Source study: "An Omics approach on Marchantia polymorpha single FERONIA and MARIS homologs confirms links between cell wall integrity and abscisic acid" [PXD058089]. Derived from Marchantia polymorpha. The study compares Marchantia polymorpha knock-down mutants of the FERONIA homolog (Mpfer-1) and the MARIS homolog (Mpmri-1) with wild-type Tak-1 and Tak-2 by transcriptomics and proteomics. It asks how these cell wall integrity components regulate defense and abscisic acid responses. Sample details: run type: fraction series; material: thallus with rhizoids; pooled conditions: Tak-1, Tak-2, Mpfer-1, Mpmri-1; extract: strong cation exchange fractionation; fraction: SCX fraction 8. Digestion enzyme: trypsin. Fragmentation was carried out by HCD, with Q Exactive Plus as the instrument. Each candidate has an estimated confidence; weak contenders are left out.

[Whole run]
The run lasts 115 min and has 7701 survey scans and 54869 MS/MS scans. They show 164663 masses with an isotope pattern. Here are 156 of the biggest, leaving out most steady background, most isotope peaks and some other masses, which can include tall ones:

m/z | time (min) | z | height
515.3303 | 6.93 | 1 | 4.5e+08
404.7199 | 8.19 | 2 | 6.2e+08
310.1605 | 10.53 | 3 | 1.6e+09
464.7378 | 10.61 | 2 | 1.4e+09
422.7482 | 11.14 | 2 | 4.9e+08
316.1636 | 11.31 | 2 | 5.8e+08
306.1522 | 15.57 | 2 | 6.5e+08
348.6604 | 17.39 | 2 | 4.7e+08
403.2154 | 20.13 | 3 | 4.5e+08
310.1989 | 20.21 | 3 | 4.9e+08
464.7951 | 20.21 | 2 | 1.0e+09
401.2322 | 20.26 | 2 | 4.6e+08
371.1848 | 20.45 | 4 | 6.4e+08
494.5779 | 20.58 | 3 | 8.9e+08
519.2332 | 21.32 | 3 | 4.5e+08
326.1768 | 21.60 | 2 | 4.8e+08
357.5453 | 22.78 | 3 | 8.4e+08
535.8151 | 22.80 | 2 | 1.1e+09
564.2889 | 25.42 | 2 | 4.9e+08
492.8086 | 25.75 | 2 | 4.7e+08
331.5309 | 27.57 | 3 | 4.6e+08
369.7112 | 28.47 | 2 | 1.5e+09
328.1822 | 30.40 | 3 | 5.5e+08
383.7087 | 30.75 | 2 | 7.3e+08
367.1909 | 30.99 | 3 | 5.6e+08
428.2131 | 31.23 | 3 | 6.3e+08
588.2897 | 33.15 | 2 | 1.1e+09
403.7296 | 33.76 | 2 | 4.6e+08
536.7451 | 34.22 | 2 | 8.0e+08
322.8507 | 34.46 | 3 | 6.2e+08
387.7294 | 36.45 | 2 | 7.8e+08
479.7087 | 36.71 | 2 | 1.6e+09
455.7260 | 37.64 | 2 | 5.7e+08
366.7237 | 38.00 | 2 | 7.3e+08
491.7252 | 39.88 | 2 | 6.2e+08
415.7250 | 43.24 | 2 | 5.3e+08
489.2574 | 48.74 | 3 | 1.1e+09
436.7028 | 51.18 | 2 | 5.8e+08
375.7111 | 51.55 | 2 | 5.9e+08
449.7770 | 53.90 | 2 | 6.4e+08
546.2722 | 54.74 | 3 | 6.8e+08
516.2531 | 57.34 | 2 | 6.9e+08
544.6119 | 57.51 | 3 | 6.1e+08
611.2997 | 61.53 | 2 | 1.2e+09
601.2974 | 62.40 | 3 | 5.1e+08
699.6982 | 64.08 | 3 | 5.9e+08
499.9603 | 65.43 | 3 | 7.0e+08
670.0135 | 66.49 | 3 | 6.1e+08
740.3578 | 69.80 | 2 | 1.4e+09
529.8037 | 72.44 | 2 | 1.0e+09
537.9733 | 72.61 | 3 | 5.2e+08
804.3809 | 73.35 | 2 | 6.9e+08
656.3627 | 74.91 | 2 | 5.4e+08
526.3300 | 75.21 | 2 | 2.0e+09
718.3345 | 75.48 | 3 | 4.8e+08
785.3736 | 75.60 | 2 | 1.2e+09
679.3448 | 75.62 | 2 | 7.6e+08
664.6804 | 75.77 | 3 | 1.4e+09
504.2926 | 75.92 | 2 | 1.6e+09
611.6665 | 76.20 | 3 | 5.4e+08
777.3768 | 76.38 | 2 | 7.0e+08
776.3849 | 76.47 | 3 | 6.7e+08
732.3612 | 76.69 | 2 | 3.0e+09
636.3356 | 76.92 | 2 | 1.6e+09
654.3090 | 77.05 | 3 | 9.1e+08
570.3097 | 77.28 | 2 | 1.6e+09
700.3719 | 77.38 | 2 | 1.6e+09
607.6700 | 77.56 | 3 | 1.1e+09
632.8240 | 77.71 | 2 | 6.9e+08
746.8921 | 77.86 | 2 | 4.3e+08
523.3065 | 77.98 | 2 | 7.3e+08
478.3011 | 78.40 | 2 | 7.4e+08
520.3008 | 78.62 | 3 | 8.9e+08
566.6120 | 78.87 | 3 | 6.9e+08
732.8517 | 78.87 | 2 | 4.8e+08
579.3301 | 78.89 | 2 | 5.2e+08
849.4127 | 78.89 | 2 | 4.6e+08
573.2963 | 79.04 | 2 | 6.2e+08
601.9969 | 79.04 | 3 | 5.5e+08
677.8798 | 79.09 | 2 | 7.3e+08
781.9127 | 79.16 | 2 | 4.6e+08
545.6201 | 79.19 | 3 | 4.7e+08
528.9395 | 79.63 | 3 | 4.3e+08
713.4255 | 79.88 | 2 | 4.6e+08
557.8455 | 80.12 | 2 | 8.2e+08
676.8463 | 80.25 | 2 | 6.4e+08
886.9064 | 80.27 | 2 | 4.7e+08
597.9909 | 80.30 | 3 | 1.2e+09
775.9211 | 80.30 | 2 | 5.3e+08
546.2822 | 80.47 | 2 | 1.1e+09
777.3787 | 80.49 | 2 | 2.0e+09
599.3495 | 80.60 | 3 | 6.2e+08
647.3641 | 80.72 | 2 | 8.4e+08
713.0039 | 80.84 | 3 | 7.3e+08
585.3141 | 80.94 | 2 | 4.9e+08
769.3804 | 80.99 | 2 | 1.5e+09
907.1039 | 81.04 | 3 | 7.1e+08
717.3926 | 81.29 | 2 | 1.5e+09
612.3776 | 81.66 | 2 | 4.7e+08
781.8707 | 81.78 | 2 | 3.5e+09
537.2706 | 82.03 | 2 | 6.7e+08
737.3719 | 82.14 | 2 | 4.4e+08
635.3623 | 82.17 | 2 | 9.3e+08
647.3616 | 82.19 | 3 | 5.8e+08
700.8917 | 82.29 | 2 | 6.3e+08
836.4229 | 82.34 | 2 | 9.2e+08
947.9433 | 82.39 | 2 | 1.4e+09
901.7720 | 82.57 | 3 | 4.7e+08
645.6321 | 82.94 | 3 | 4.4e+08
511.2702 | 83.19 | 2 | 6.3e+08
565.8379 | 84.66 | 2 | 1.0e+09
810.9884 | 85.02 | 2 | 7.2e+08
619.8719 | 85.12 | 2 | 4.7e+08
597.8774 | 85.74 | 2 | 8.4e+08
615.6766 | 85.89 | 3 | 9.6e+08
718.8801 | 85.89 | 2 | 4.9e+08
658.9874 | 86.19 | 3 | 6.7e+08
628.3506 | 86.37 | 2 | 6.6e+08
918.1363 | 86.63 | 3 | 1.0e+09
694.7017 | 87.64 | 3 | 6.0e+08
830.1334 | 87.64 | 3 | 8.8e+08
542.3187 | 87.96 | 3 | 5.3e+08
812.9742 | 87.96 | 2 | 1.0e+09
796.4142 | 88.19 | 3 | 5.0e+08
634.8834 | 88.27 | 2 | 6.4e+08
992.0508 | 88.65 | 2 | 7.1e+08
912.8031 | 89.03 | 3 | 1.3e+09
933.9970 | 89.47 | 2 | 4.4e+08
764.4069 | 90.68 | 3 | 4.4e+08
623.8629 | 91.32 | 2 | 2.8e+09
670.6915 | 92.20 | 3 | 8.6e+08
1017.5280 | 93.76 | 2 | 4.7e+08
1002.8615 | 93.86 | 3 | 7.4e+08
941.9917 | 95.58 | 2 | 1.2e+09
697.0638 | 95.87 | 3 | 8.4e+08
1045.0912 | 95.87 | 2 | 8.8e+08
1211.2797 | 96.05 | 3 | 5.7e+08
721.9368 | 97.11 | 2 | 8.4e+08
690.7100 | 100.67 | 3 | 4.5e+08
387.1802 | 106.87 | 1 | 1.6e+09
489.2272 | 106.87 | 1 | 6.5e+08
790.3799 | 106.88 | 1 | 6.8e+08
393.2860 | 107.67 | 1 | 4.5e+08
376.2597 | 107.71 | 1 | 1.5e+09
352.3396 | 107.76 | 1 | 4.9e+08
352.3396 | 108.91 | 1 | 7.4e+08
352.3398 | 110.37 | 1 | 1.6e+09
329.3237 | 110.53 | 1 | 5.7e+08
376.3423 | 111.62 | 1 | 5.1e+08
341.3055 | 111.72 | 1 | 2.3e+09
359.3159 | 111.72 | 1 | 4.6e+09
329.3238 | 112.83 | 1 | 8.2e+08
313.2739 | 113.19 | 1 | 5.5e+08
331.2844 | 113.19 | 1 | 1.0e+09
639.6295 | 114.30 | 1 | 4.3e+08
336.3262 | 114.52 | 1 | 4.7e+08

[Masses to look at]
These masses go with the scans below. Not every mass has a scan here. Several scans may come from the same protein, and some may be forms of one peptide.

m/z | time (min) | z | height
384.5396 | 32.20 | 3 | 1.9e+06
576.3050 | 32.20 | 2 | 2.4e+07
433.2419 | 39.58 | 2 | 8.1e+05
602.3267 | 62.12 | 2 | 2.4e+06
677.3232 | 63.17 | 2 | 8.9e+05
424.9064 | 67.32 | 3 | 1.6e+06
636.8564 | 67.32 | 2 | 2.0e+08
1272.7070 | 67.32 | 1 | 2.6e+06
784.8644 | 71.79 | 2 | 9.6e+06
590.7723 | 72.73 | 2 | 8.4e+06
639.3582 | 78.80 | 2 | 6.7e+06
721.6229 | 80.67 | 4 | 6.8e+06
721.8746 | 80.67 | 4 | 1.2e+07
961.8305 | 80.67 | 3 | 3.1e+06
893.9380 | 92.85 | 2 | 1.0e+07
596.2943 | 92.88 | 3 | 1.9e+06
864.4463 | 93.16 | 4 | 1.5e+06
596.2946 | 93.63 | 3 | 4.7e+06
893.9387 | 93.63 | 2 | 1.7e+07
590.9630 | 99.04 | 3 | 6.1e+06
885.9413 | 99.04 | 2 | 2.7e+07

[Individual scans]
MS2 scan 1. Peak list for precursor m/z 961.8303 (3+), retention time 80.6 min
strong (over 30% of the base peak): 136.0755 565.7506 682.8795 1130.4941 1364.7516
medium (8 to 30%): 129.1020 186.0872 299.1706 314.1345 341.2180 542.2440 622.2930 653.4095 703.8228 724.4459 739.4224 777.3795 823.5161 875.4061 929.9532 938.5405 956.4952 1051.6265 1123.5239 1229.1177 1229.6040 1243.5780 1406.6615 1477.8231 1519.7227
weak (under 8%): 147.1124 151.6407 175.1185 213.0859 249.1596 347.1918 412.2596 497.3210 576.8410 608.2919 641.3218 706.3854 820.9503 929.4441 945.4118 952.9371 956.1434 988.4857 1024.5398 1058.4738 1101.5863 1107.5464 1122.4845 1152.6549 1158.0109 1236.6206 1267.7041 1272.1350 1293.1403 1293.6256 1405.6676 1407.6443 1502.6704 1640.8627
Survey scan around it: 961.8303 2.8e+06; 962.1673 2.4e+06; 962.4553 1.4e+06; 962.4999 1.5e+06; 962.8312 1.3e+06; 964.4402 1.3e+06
Best match: NALKNESDEEIYLPDTIDVAGVRPPK
Confidence: 0.99
Alternatives: none
Annotated peaks: 147.1124 -> y_1 | 341.2180 -> y_3 | 497.3210 -> y_4 | 249.1596 -> y_4^2 | 653.4095 -> y_6 | 724.4459 -> y_7 | 823.5161 -> y_8 | 412.2596 -> y_8^2 | 938.5405 -> y_9 | 1051.6265 -> y_10 | 576.8410 -> y_11^2 | 1267.7041 -> y_12 | 1364.7516 -> y_13 | 682.8795 -> y_13^2 | 1477.8231 -> y_14 | 739.4224 -> y_14^2 | 820.9503 -> y_15^2 | 1229.1177 -> y_22^2 | 186.0872 -> b_2 | 299.1706 -> b_3 | 1130.4941 -> b_10 | 565.7506 -> b_10^2 | 1243.5780 -> b_11 | 622.2930 -> b_11^2 | 703.8228 -> b_12^2 | 1519.7227 -> b_13 | 1272.1350 -> b_23^2 | 129.1020 -> y_1-H2O | 956.1434 -> precursor-NH3^3 | 213.0859 -> int. PD | 314.1345 -> int. PDT | 542.2440 -> int. PDTID | 136.0755 -> imm Y

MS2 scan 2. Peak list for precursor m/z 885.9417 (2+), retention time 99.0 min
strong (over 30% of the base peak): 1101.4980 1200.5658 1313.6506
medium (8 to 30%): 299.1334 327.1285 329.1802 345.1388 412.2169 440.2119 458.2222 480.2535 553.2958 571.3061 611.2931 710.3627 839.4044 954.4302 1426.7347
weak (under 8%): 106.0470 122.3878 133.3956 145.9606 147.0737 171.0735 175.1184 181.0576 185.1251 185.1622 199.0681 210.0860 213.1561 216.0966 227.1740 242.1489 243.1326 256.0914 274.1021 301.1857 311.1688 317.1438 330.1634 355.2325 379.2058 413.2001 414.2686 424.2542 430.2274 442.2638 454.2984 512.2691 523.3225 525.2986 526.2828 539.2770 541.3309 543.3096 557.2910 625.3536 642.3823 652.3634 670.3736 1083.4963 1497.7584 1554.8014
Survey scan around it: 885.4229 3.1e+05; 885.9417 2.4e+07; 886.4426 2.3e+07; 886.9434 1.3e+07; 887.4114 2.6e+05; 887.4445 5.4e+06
Best match: ESGALLVFDEVMTGFR
Confidence: 0.99
Alternatives: none
Annotated peaks: 175.1184 -> y_1 | 379.2058 -> y_3 | 480.2535 -> y_4 | 611.2931 -> y_5 | 710.3627 -> y_6 | 839.4044 -> y_7 | 954.4302 -> y_8 | 1101.4980 -> y_9 | 1200.5658 -> y_10 | 1313.6506 -> y_11 | 1426.7347 -> y_12 | 1497.7584 -> y_13 | 1554.8014 -> y_14 | 274.1021 -> b_3 | 345.1388 -> b_4 | 458.2222 -> b_5 | 571.3061 -> b_6 | 670.3736 -> b_7 | 1083.4963 -> y_9-H2O | 199.0681 -> b_2-H2O | 256.0914 -> b_3-H2O | 327.1285 -> b_4-H2O | 440.2119 -> b_5-H2O | 553.2958 -> b_6-H2O | 652.3634 -> b_7-H2O | 317.1438 -> a_4 | 430.2274 -> a_5 | 543.3096 -> a_6 | 642.3823 -> a_7 | 216.0966 -> int. SGA | 227.1740 -> int. LL | 242.1489 -> int. GAL | 329.1802 -> int. SGAL | 355.2325 -> int. GALL

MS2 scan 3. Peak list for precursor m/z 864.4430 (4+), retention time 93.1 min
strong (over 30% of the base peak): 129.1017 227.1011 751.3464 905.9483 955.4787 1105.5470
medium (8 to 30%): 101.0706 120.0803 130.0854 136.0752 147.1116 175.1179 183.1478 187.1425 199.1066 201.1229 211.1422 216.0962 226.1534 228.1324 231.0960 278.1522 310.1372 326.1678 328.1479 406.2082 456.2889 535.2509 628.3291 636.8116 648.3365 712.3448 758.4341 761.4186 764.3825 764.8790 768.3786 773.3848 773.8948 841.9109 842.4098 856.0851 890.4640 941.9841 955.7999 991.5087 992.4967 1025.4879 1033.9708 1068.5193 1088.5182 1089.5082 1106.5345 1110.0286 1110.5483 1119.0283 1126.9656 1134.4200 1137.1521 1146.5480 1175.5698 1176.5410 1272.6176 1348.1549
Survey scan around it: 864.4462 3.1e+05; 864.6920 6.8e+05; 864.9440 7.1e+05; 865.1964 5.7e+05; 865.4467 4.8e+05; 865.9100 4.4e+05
Best match: VKEGVDSVEGVEGHIFQVPETLNTEILEQMK
Confidence: 0.99
Alternatives: none
Annotated peaks: 147.1116 -> y_1 | 278.1522 -> y_2 | 406.2082 -> y_3 | 535.2509 -> y_4 | 648.3365 -> y_5 | 761.4186 -> y_6 | 890.4640 -> y_7 | 991.5087 -> y_8 | 1105.5470 -> y_9 | 773.3848 -> y_13^2 | 628.3291 -> b_6 | 768.3786 -> b_15^2 | 841.9109 -> b_16^2 | 905.9483 -> b_17^2 | 955.4787 -> b_18^2 | 1068.5193 -> b_20^2 | 1119.0283 -> b_21^2 | 1175.5698 -> b_22^2 | 129.1017 -> y_1-H2O | 130.0854 -> y_1-NH3 | 1088.5182 -> y_9-NH3 | 764.3825 -> y_13-H2O^2 | 764.8790 -> y_13-NH3^2 | 211.1422 -> b_2-NH3 | 199.1066 -> b_4-NH3^2 | 1110.0286 -> b_21-H2O^2 | 1110.5483 -> b_21-NH3^2 | 216.0962 -> int. NT | 227.1011 -> int. PE | 228.1324 -> int. QV | 231.0960 -> int. ET | 310.1372 -> int. PET-H2O | 326.1678 -> int. VPE | 328.1479 -> int. PET | 101.0706 -> imm Q | 120.0803 -> imm F | 842.4098 -> b_16^2 13C

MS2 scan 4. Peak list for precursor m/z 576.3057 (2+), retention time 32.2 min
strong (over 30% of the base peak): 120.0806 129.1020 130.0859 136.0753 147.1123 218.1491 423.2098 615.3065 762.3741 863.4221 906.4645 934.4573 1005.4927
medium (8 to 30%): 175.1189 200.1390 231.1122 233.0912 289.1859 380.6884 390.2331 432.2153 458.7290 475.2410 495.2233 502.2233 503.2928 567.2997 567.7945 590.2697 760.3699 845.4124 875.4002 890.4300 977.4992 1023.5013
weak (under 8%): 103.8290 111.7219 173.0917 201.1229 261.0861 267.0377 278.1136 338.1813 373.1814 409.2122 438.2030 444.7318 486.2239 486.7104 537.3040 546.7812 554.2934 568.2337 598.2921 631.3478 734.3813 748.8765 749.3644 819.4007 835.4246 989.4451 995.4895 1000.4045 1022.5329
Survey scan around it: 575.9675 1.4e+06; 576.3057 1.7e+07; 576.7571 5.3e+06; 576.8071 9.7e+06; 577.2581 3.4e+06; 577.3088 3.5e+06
Best match: RSEEIFTAAK
Confidence: 0.99
Alternatives: none
Annotated peaks: 147.1123 -> y_1 | 218.1491 -> y_2 | 289.1859 -> y_3 | 390.2331 -> y_4 | 537.3040 -> y_5 | 373.1814 -> b_3 | 502.2233 -> b_4 | 615.3065 -> b_5 | 762.3741 -> b_6 | 863.4221 -> b_7 | 432.2153 -> b_7^2 | 934.4573 -> b_8 | 1005.4927 -> b_9 | 129.1020 -> y_1-H2O | 130.0859 -> y_1-NH3 | 200.1390 -> y_2-H2O | 201.1229 -> y_2-NH3 | 845.4124 -> b_7-H2O | 423.2098 -> b_7-H2O^2 | 458.7290 -> b_8-H2O^2 | 734.3813 -> a_6 | 835.4246 -> a_7 | 906.4645 -> a_8 | 977.4992 -> a_9 | 567.2997 -> precursor-H2O^2 | 567.7945 -> precursor-NH3^2 | 173.0917 -> int. TA | 120.0806 -> imm F

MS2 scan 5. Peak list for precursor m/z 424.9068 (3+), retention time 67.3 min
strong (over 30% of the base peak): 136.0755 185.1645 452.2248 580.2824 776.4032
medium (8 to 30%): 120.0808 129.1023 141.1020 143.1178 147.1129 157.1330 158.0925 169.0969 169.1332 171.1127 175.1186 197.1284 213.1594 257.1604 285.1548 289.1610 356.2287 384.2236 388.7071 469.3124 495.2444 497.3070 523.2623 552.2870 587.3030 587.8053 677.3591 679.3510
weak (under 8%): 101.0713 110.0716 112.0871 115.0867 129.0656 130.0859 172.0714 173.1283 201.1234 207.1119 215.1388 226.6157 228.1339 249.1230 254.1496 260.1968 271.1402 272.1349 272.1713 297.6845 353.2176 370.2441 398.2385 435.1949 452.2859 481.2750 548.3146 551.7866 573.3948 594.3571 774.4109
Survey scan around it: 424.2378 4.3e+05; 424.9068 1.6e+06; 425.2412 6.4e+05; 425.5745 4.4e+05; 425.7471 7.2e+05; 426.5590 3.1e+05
Best match: VIGGGLPVGAYGGR
Confidence: 0.99
Alternatives: none
Annotated peaks: 175.1186 -> y_1 | 289.1610 -> y_3 | 452.2248 -> y_4 | 226.6157 -> y_4^2 | 523.2623 -> y_5 | 580.2824 -> y_6 | 679.3510 -> y_7 | 776.4032 -> y_8 | 388.7071 -> y_8^2 | 213.1594 -> b_2 | 384.2236 -> b_5 | 497.3070 -> b_6 | 594.3571 -> b_7 | 158.0925 -> y_1-NH3 | 272.1349 -> y_3-NH3 | 435.1949 -> y_4-NH3 | 185.1645 -> a_2 | 356.2287 -> a_5 | 469.3124 -> a_6 | 101.0713 -> int. GA-CO | 129.0656 -> int. GA | 143.1178 -> int. IG-CO | 169.1332 -> int. PV-CO | 171.1127 -> int. IG | 172.0714 -> int. GGG | 197.1284 -> int. PV | 228.1339 -> int. IGG | 254.1496 -> int. PVG | 285.1548 -> int. IGGG | 112.0871 -> imm R-NH3 | 136.0755 -> imm Y

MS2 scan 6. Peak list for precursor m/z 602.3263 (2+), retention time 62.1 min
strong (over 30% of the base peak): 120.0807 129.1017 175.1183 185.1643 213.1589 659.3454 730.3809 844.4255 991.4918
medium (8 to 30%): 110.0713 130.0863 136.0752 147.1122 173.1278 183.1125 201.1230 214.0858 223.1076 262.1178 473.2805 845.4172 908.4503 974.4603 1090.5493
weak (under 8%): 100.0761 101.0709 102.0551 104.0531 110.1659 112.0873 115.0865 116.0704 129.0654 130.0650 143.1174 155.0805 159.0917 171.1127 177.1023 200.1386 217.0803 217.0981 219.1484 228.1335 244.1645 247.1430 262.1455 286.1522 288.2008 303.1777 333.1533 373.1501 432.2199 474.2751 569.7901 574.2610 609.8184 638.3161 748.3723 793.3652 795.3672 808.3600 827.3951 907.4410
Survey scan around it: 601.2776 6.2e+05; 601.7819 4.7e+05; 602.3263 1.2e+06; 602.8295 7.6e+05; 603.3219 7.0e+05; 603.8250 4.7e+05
Best match: IVFNAGEGLQR
Confidence: 0.99
Alternatives: none
Annotated peaks: 175.1183 -> y_1 | 303.1777 -> y_2 | 473.2805 -> y_4 | 659.3454 -> y_6 | 730.3809 -> y_7 | 844.4255 -> y_8 | 991.4918 -> y_9 | 1090.5493 -> y_10 | 213.1589 -> b_2 | 286.1522 -> y_2-NH3 | 827.3951 -> y_8-NH3 | 974.4603 -> y_9-NH3 | 185.1643 -> a_2 | 129.0654 -> int. AG | 143.1174 -> int. GL-CO | 171.1127 -> int. GL | 219.1484 -> int. VF-CO | 247.1430 -> int. VF | 262.1178 -> int. FN | 333.1533 -> int. FNA | 432.2199 -> int. VFNA | 101.0709 -> imm Q | 102.0551 -> imm E | 112.0873 -> imm R-NH3 | 120.0807 -> imm F

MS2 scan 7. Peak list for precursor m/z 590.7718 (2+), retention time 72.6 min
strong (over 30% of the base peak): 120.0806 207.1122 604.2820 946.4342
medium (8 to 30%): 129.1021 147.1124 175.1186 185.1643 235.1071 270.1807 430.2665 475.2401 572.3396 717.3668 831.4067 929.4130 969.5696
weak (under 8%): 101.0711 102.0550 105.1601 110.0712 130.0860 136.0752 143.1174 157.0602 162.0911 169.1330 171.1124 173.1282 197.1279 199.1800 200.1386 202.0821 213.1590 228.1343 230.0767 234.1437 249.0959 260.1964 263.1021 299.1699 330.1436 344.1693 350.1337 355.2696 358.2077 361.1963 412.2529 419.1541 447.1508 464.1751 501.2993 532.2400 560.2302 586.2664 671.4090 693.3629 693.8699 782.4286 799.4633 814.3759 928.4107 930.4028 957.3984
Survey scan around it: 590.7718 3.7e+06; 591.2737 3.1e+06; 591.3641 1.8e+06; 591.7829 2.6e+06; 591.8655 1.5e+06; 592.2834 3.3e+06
Best match: SFDNLENWR
Confidence: 0.99
Alternatives: none
Annotated peaks: 175.1186 -> y_1 | 361.1963 -> y_2 | 475.2401 -> y_3 | 604.2820 -> y_4 | 717.3668 -> y_5 | 831.4067 -> y_6 | 946.4342 -> y_7 | 235.1071 -> b_2 | 350.1337 -> b_3 | 464.1751 -> b_4 | 344.1693 -> y_2-NH3 | 586.2664 -> y_4-H2O | 814.3759 -> y_6-NH3 | 929.4130 -> y_7-NH3 | 447.1508 -> b_4-NH3 | 560.2302 -> b_5-NH3 | 207.1122 -> a_2 | 200.1386 -> int. NL-CO | 202.0821 -> int. DN-CO | 228.1343 -> int. NL | 230.0767 -> int. DN | 263.1021 -> int. FD | 102.0550 -> imm E | 120.0806 -> imm F

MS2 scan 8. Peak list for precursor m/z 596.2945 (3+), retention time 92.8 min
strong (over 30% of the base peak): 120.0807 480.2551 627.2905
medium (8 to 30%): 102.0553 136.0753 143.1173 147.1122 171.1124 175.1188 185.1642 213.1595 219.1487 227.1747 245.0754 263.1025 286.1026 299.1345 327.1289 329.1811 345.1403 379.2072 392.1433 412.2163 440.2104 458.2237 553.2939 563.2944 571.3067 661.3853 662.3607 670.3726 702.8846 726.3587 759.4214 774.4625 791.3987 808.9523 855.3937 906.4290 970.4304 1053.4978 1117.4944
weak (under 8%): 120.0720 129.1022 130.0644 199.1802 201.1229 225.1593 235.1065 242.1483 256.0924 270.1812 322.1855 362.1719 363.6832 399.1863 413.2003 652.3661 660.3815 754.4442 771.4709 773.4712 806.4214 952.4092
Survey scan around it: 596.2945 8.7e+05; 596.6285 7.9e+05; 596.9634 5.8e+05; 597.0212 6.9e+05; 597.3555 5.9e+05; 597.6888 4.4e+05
Compared with scan 2, the neutral mass is about 15.99 Da heavier. The peaks in common include that scan's b_4, b_5, b_6, b_7, y_1, y_3 and y_4. Shifted by that mass: scan 2's y_5 to 627.2905, y_6 to 726.3587, y_7 to 855.3937, y_8 to 970.4304, y_9 to 1117.4944.
Best match: ESGALLVFDEVM[Oxidation]TGFR
Confidence: 0.99
Alternatives: none
Annotated peaks: 175.1188 -> y_1 | 322.1855 -> y_2 | 379.2072 -> y_3 | 480.2551 -> y_4 | 627.2905 -> y_5 | 726.3587 -> y_6 | 363.6832 -> y_6^2 | 855.3937 -> y_7 | 970.4304 -> y_8 | 1117.4944 -> y_9 | 345.1403 -> b_4 | 458.2237 -> b_5 | 571.3067 -> b_6 | 670.3726 -> b_7 | 563.2944 -> y_5-CH4SO | 662.3607 -> y_6-CH4SO | 791.3987 -> y_7-CH4SO | 906.4290 -> y_8-CH4SO | 952.4092 -> y_8-H2O | 1053.4978 -> y_9-CH4SO | 256.0924 -> b_3-H2O | 327.1289 -> b_4-H2O | 440.2104 -> b_5-H2O | 553.2939 -> b_6-H2O | 652.3661 -> b_7-H2O | 102.0553 -> a_1 | 185.1642 -> int. LV-CO | 199.1802 -> int. LL-CO | 213.1595 -> int. LV | 227.1747 -> int. LL | 235.1065 -> int. FD-CO | 242.1483 -> int. GAL | 245.0754 -> int. DE | 263.1025 -> int. FD | 329.1811 -> int. SGAL | 362.1719 -> int. VFD | 392.1433 -> int. FDE | 120.0807 -> imm F

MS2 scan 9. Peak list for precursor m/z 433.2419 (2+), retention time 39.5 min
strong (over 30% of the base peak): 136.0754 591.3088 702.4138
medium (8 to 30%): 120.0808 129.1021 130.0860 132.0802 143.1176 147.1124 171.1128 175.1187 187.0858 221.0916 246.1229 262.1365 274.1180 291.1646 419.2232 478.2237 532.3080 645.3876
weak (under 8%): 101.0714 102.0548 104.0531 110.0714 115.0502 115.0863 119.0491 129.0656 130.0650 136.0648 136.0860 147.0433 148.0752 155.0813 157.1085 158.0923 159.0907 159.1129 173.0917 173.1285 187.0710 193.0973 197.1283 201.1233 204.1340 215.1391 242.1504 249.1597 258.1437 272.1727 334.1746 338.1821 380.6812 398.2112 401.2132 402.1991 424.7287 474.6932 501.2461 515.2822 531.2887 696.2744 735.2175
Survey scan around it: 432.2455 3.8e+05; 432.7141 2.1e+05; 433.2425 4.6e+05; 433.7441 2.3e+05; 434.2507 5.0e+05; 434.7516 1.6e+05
Best match: YGLLQSGK
Confidence: 0.99
Alternatives: none
Annotated peaks: 147.1124 -> y_1 | 204.1340 -> y_2 | 291.1646 -> y_3 | 419.2232 -> y_4 | 532.3080 -> y_5 | 645.3876 -> y_6 | 702.4138 -> y_7 | 221.0916 -> b_2 | 334.1746 -> b_3 | 129.1021 -> y_1-H2O | 130.0860 -> y_1-NH3 | 401.2132 -> y_4-H2O | 402.1991 -> y_4-NH3 | 515.2822 -> y_5-NH3 | 258.1437 -> y_5-NH3^2 | 193.0973 -> a_2 | 424.7287 -> precursor-NH3^2 | 143.1176 -> int. GL-CO | 171.1128 -> int. GL | 242.1504 -> int. LQ | 101.0714 -> imm Q | 136.0754 -> imm Y

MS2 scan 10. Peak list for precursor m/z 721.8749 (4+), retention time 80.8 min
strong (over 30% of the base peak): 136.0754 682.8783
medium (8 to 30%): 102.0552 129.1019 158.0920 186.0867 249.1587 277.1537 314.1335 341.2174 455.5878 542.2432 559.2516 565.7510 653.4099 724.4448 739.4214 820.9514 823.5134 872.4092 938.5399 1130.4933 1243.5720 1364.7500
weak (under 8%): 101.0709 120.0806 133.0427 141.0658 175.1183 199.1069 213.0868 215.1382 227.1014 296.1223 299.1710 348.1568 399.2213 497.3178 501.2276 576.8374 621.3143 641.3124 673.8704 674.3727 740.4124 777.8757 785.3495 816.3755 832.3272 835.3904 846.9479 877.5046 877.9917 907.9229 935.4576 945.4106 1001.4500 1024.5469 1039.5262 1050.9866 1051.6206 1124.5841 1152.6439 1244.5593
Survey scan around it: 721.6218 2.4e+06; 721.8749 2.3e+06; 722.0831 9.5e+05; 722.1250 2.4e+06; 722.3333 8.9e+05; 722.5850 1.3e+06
Best match: NALKNESDEEIYLPDTIDVAGVRPPK selected as M+1
Confidence: 0.99
Alternatives: none
Annotated peaks: 341.2174 -> y_3 | 497.3178 -> y_4 | 653.4099 -> y_6 | 724.4448 -> y_7 | 823.5134 -> y_8 | 938.5399 -> y_9 | 1051.6206 -> y_10 | 576.8374 -> y_11^2 | 1364.7500 -> y_13 | 682.8783 -> y_13^2 | 455.5878 -> y_13^3 | 739.4214 -> y_14^2 | 820.9514 -> y_15^2 | 186.0867 -> b_2 | 299.1710 -> b_3 | 872.4092 -> b_8 | 1001.4500 -> b_9 | 501.2276 -> b_9^2 | 1130.4933 -> b_10 | 565.7510 -> b_10^2 | 1243.5720 -> b_11 | 129.1019 -> y_1-H2O | 673.8704 -> y_13-H2O^2 | 907.9229 -> b_16-H2O^2 | 158.0920 -> a_2 | 213.0868 -> int. PD | 215.1382 -> int. TI | 249.1587 -> int. IY-CO | 277.1537 -> int. IY | 296.1223 -> int. PDT-H2O | 314.1335 -> int. PDT | 399.2213 -> int. IDVA | 542.2432 -> int. PDTID | 641.3124 -> int. PDTIDV | 102.0552 -> imm E | 136.0754 -> imm Y | 674.3727 -> y_13-H2O^2 13C

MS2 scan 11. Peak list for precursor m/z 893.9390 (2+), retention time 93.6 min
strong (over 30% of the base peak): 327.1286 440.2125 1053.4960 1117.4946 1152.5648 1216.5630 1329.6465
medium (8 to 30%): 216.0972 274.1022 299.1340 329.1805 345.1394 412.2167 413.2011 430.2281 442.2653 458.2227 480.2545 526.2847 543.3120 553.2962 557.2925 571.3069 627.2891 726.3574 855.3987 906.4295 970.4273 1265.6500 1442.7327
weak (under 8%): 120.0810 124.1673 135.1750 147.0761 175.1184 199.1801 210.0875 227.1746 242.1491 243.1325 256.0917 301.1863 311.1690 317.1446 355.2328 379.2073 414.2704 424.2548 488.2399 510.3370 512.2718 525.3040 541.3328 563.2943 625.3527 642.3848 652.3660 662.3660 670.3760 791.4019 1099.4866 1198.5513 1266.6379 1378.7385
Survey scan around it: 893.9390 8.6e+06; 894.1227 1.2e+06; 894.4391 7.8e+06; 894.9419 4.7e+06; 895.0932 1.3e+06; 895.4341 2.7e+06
The same neutral mass as scan 8, in a different charge state. The peaks in common include scan 8's y_1, y_3, y_4, y_5, y_6, y_7, y_8 and y_9.
Best match: ESGALLVFDEVM[Oxidation]TGFR
Confidence: 0.99
Alternatives: none
Annotated peaks: 175.1184 -> y_1 | 379.2073 -> y_3 | 480.2545 -> y_4 | 627.2891 -> y_5 | 726.3574 -> y_6 | 855.3987 -> y_7 | 970.4273 -> y_8 | 1117.4946 -> y_9 | 1216.5630 -> y_10 | 1329.6465 -> y_11 | 1442.7327 -> y_12 | 274.1022 -> b_3 | 345.1394 -> b_4 | 458.2227 -> b_5 | 571.3069 -> b_6 | 670.3760 -> b_7 | 563.2943 -> y_5-CH4SO | 791.4019 -> y_7-CH4SO | 906.4295 -> y_8-CH4SO | 1053.4960 -> y_9-CH4SO | 1099.4866 -> y_9-H2O | 1152.5648 -> y_10-CH4SO | 1198.5513 -> y_10-H2O | 1265.6500 -> y_11-CH4SO | 1378.7385 -> y_12-CH4SO | 256.0917 -> b_3-H2O | 327.1286 -> b_4-H2O | 440.2125 -> b_5-H2O | 553.2962 -> b_6-H2O | 652.3660 -> b_7-H2O | 317.1446 -> a_4 | 430.2281 -> a_5 | 543.3120 -> a_6 | 642.3848 -> a_7 | 199.1801 -> int. LL-CO | 216.0972 -> int. SGA | 227.1746 -> int. LL | 242.1491 -> int. GAL | 329.1805 -> int. SGAL | 355.2328 -> int. GALL | 120.0810 -> imm F

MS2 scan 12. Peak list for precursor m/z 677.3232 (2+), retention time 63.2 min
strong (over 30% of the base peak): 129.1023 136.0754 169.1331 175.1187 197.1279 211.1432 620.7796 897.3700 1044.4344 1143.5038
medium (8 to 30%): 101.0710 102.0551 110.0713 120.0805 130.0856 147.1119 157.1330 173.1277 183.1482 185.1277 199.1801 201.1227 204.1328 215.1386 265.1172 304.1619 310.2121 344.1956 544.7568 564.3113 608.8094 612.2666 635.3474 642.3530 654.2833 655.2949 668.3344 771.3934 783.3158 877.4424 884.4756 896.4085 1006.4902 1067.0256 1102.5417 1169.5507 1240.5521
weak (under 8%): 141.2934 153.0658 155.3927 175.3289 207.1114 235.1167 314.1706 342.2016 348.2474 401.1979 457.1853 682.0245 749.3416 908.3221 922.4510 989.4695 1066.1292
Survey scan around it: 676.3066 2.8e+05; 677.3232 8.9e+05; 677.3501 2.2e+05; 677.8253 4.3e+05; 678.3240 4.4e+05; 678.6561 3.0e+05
Best match: IPVFNESYNDR
Confidence: 0.99
Alternatives: none
Annotated peaks: 175.1187 -> y_1 | 654.2833 -> y_5 | 783.3158 -> y_6 | 897.3700 -> y_7 | 1044.4344 -> y_8 | 1143.5038 -> y_9 | 1240.5521 -> y_10 | 620.7796 -> y_10^2 | 211.1432 -> b_2 | 310.2121 -> b_3 | 612.2666 -> y_10-NH3^2 | 183.1482 -> a_2 | 169.1331 -> int. PV-CO | 197.1279 -> int. PV | 344.1956 -> int. PVF | 102.0551 -> imm E | 120.0805 -> imm F | 136.0754 -> imm Y
Further peaks fit a co-eluting peptide: LAYENQAFIER, 2+, precursor 677.34. Ions: 185.1277 -> b_2 | 304.1619 -> y_2 | 564.3113 -> y_4 | 635.3474 -> y_5 | 1006.4902 -> y_8 | 1169.5507 -> y_9

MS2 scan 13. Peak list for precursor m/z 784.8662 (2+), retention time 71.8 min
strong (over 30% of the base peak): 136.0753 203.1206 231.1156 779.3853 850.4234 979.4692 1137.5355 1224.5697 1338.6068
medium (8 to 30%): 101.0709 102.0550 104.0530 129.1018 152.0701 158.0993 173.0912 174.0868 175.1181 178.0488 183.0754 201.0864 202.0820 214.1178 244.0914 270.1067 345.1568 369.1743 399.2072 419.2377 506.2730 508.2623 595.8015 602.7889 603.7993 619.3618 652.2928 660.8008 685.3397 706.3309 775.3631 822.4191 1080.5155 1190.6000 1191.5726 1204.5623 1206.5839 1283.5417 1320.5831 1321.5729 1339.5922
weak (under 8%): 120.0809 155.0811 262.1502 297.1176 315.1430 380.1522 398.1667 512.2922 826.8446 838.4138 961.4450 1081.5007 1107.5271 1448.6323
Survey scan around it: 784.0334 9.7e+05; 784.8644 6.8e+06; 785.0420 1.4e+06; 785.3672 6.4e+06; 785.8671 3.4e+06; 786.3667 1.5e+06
Best match: MVNSGTEAC[Carbamidomethyl]LSMLR
Confidence: 0.99
Alternatives: none
Annotated peaks: 175.1181 -> y_1 | 419.2377 -> y_3 | 506.2730 -> y_4 | 619.3618 -> y_5 | 779.3853 -> y_6 | 850.4234 -> y_7 | 979.4692 -> y_8 | 1080.5155 -> y_9 | 1137.5355 -> y_10 | 1224.5697 -> y_11 | 1338.6068 -> y_12 | 231.1156 -> b_2 | 345.1568 -> b_3 | 961.4450 -> y_8-H2O | 1320.5831 -> y_12-H2O | 1321.5729 -> y_12-NH3 | 660.8008 -> y_12-H2O^2 | 203.1206 -> a_2 | 173.0912 -> int. EA-CO | 174.0868 -> int. NS-CO | 183.0754 -> int. EA-H2O | 201.0864 -> int. EA | 202.0820 -> int. NS | 214.1178 -> int. VN | 102.0550 -> imm E | 104.0530 -> imm M

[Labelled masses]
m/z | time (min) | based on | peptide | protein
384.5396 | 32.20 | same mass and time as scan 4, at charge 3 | RSEEIFTAAK | glutamate-1-semialdehyde 2,1-aminomutase (A0A2R6WG96)
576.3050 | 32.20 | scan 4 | RSEEIFTAAK | glutamate-1-semialdehyde 2,1-aminomutase (A0A2R6WG96)
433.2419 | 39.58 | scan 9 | YGLLQSGK | ribonuclease Z (A0AAF6BYC6)
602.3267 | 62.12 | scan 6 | IVFNAGEGLQR | ribonuclease Z (A0AAF6BYC6)
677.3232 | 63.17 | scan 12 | IPVFNESYNDR | ribonuclease Z (A0AAF6BYC6)
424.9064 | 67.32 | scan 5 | VIGGGLPVGAYGGR | glutamate-1-semialdehyde 2,1-aminomutase (A0A2R6WG96)
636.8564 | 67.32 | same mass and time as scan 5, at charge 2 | VIGGGLPVGAYGGR | glutamate-1-semialdehyde 2,1-aminomutase (A0A2R6WG96)
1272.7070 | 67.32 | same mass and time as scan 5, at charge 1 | VIGGGLPVGAYGGR | glutamate-1-semialdehyde 2,1-aminomutase (A0A2R6WG96)
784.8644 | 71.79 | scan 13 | MVNSGTEAC[Carbamidomethyl]LSMLR | glutamate-1-semialdehyde 2,1-aminomutase (A0A2R6WG96)
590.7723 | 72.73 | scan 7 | SFDNLENWR | Uncharacterized protein (A0A2R6VYA7)
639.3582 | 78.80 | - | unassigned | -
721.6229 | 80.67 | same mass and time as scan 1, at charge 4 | NALKNESDEEIYLPDTIDVAGVRPPK | Uncharacterized protein (A0A2R6VYA7)
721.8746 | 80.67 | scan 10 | NALKNESDEEIYLPDTIDVAGVRPPK selected as M+1 | Uncharacterized protein (A0A2R6VYA7)
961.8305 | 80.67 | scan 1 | NALKNESDEEIYLPDTIDVAGVRPPK | Uncharacterized protein (A0A2R6VYA7)
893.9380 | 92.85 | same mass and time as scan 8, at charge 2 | ESGALLVFDEVM[Oxidation]TGFR | glutamate-1-semialdehyde 2,1-aminomutase (A0A2R6WG96)
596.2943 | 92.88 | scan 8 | ESGALLVFDEVM[Oxidation]TGFR | glutamate-1-semialdehyde 2,1-aminomutase (A0A2R6WG96)
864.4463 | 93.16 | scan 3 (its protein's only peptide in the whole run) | VKEGVDSVEGVEGHIFQVPETLNTEILEQMK | NAD(P)H dehydrogenase (quinone) (A0A176WKF2) (rests on one peptide)
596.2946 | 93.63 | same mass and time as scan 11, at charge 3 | ESGALLVFDEVM[Oxidation]TGFR | glutamate-1-semialdehyde 2,1-aminomutase (A0A2R6WG96)
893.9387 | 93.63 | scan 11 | ESGALLVFDEVM[Oxidation]TGFR | glutamate-1-semialdehyde 2,1-aminomutase (A0A2R6WG96)
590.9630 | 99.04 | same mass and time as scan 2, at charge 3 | ESGALLVFDEVMTGFR | glutamate-1-semialdehyde 2,1-aminomutase (A0A2R6WG96)
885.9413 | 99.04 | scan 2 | ESGALLVFDEVMTGFR | glutamate-1-semialdehyde 2,1-aminomutase (A0A2R6WG96)

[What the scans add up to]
- Scans 1, 7 and 10: 2 peptides of Uncharacterized protein (MARPO_0946s0001, A0A2R6VYA7). These scans cover residues 95-103 and 175-200 of its 206 residues.
- Scans 2, 4, 5, 8, 11 and 13: 4 peptides of glutamate-1-semialdehyde 2,1-aminomutase (MARPO_0094s0038, A0A2R6WG96). These scans cover residues 60-69, 168-181, 286-301 and 323-336 of its 482 residues.
- Scans 6, 9 and 12: 3 peptides of ribonuclease Z (Mp_7g11230, A0AAF6BYC6). These scans cover residues 180-190, 437-444 and 1010-1020 of its 1067 residues.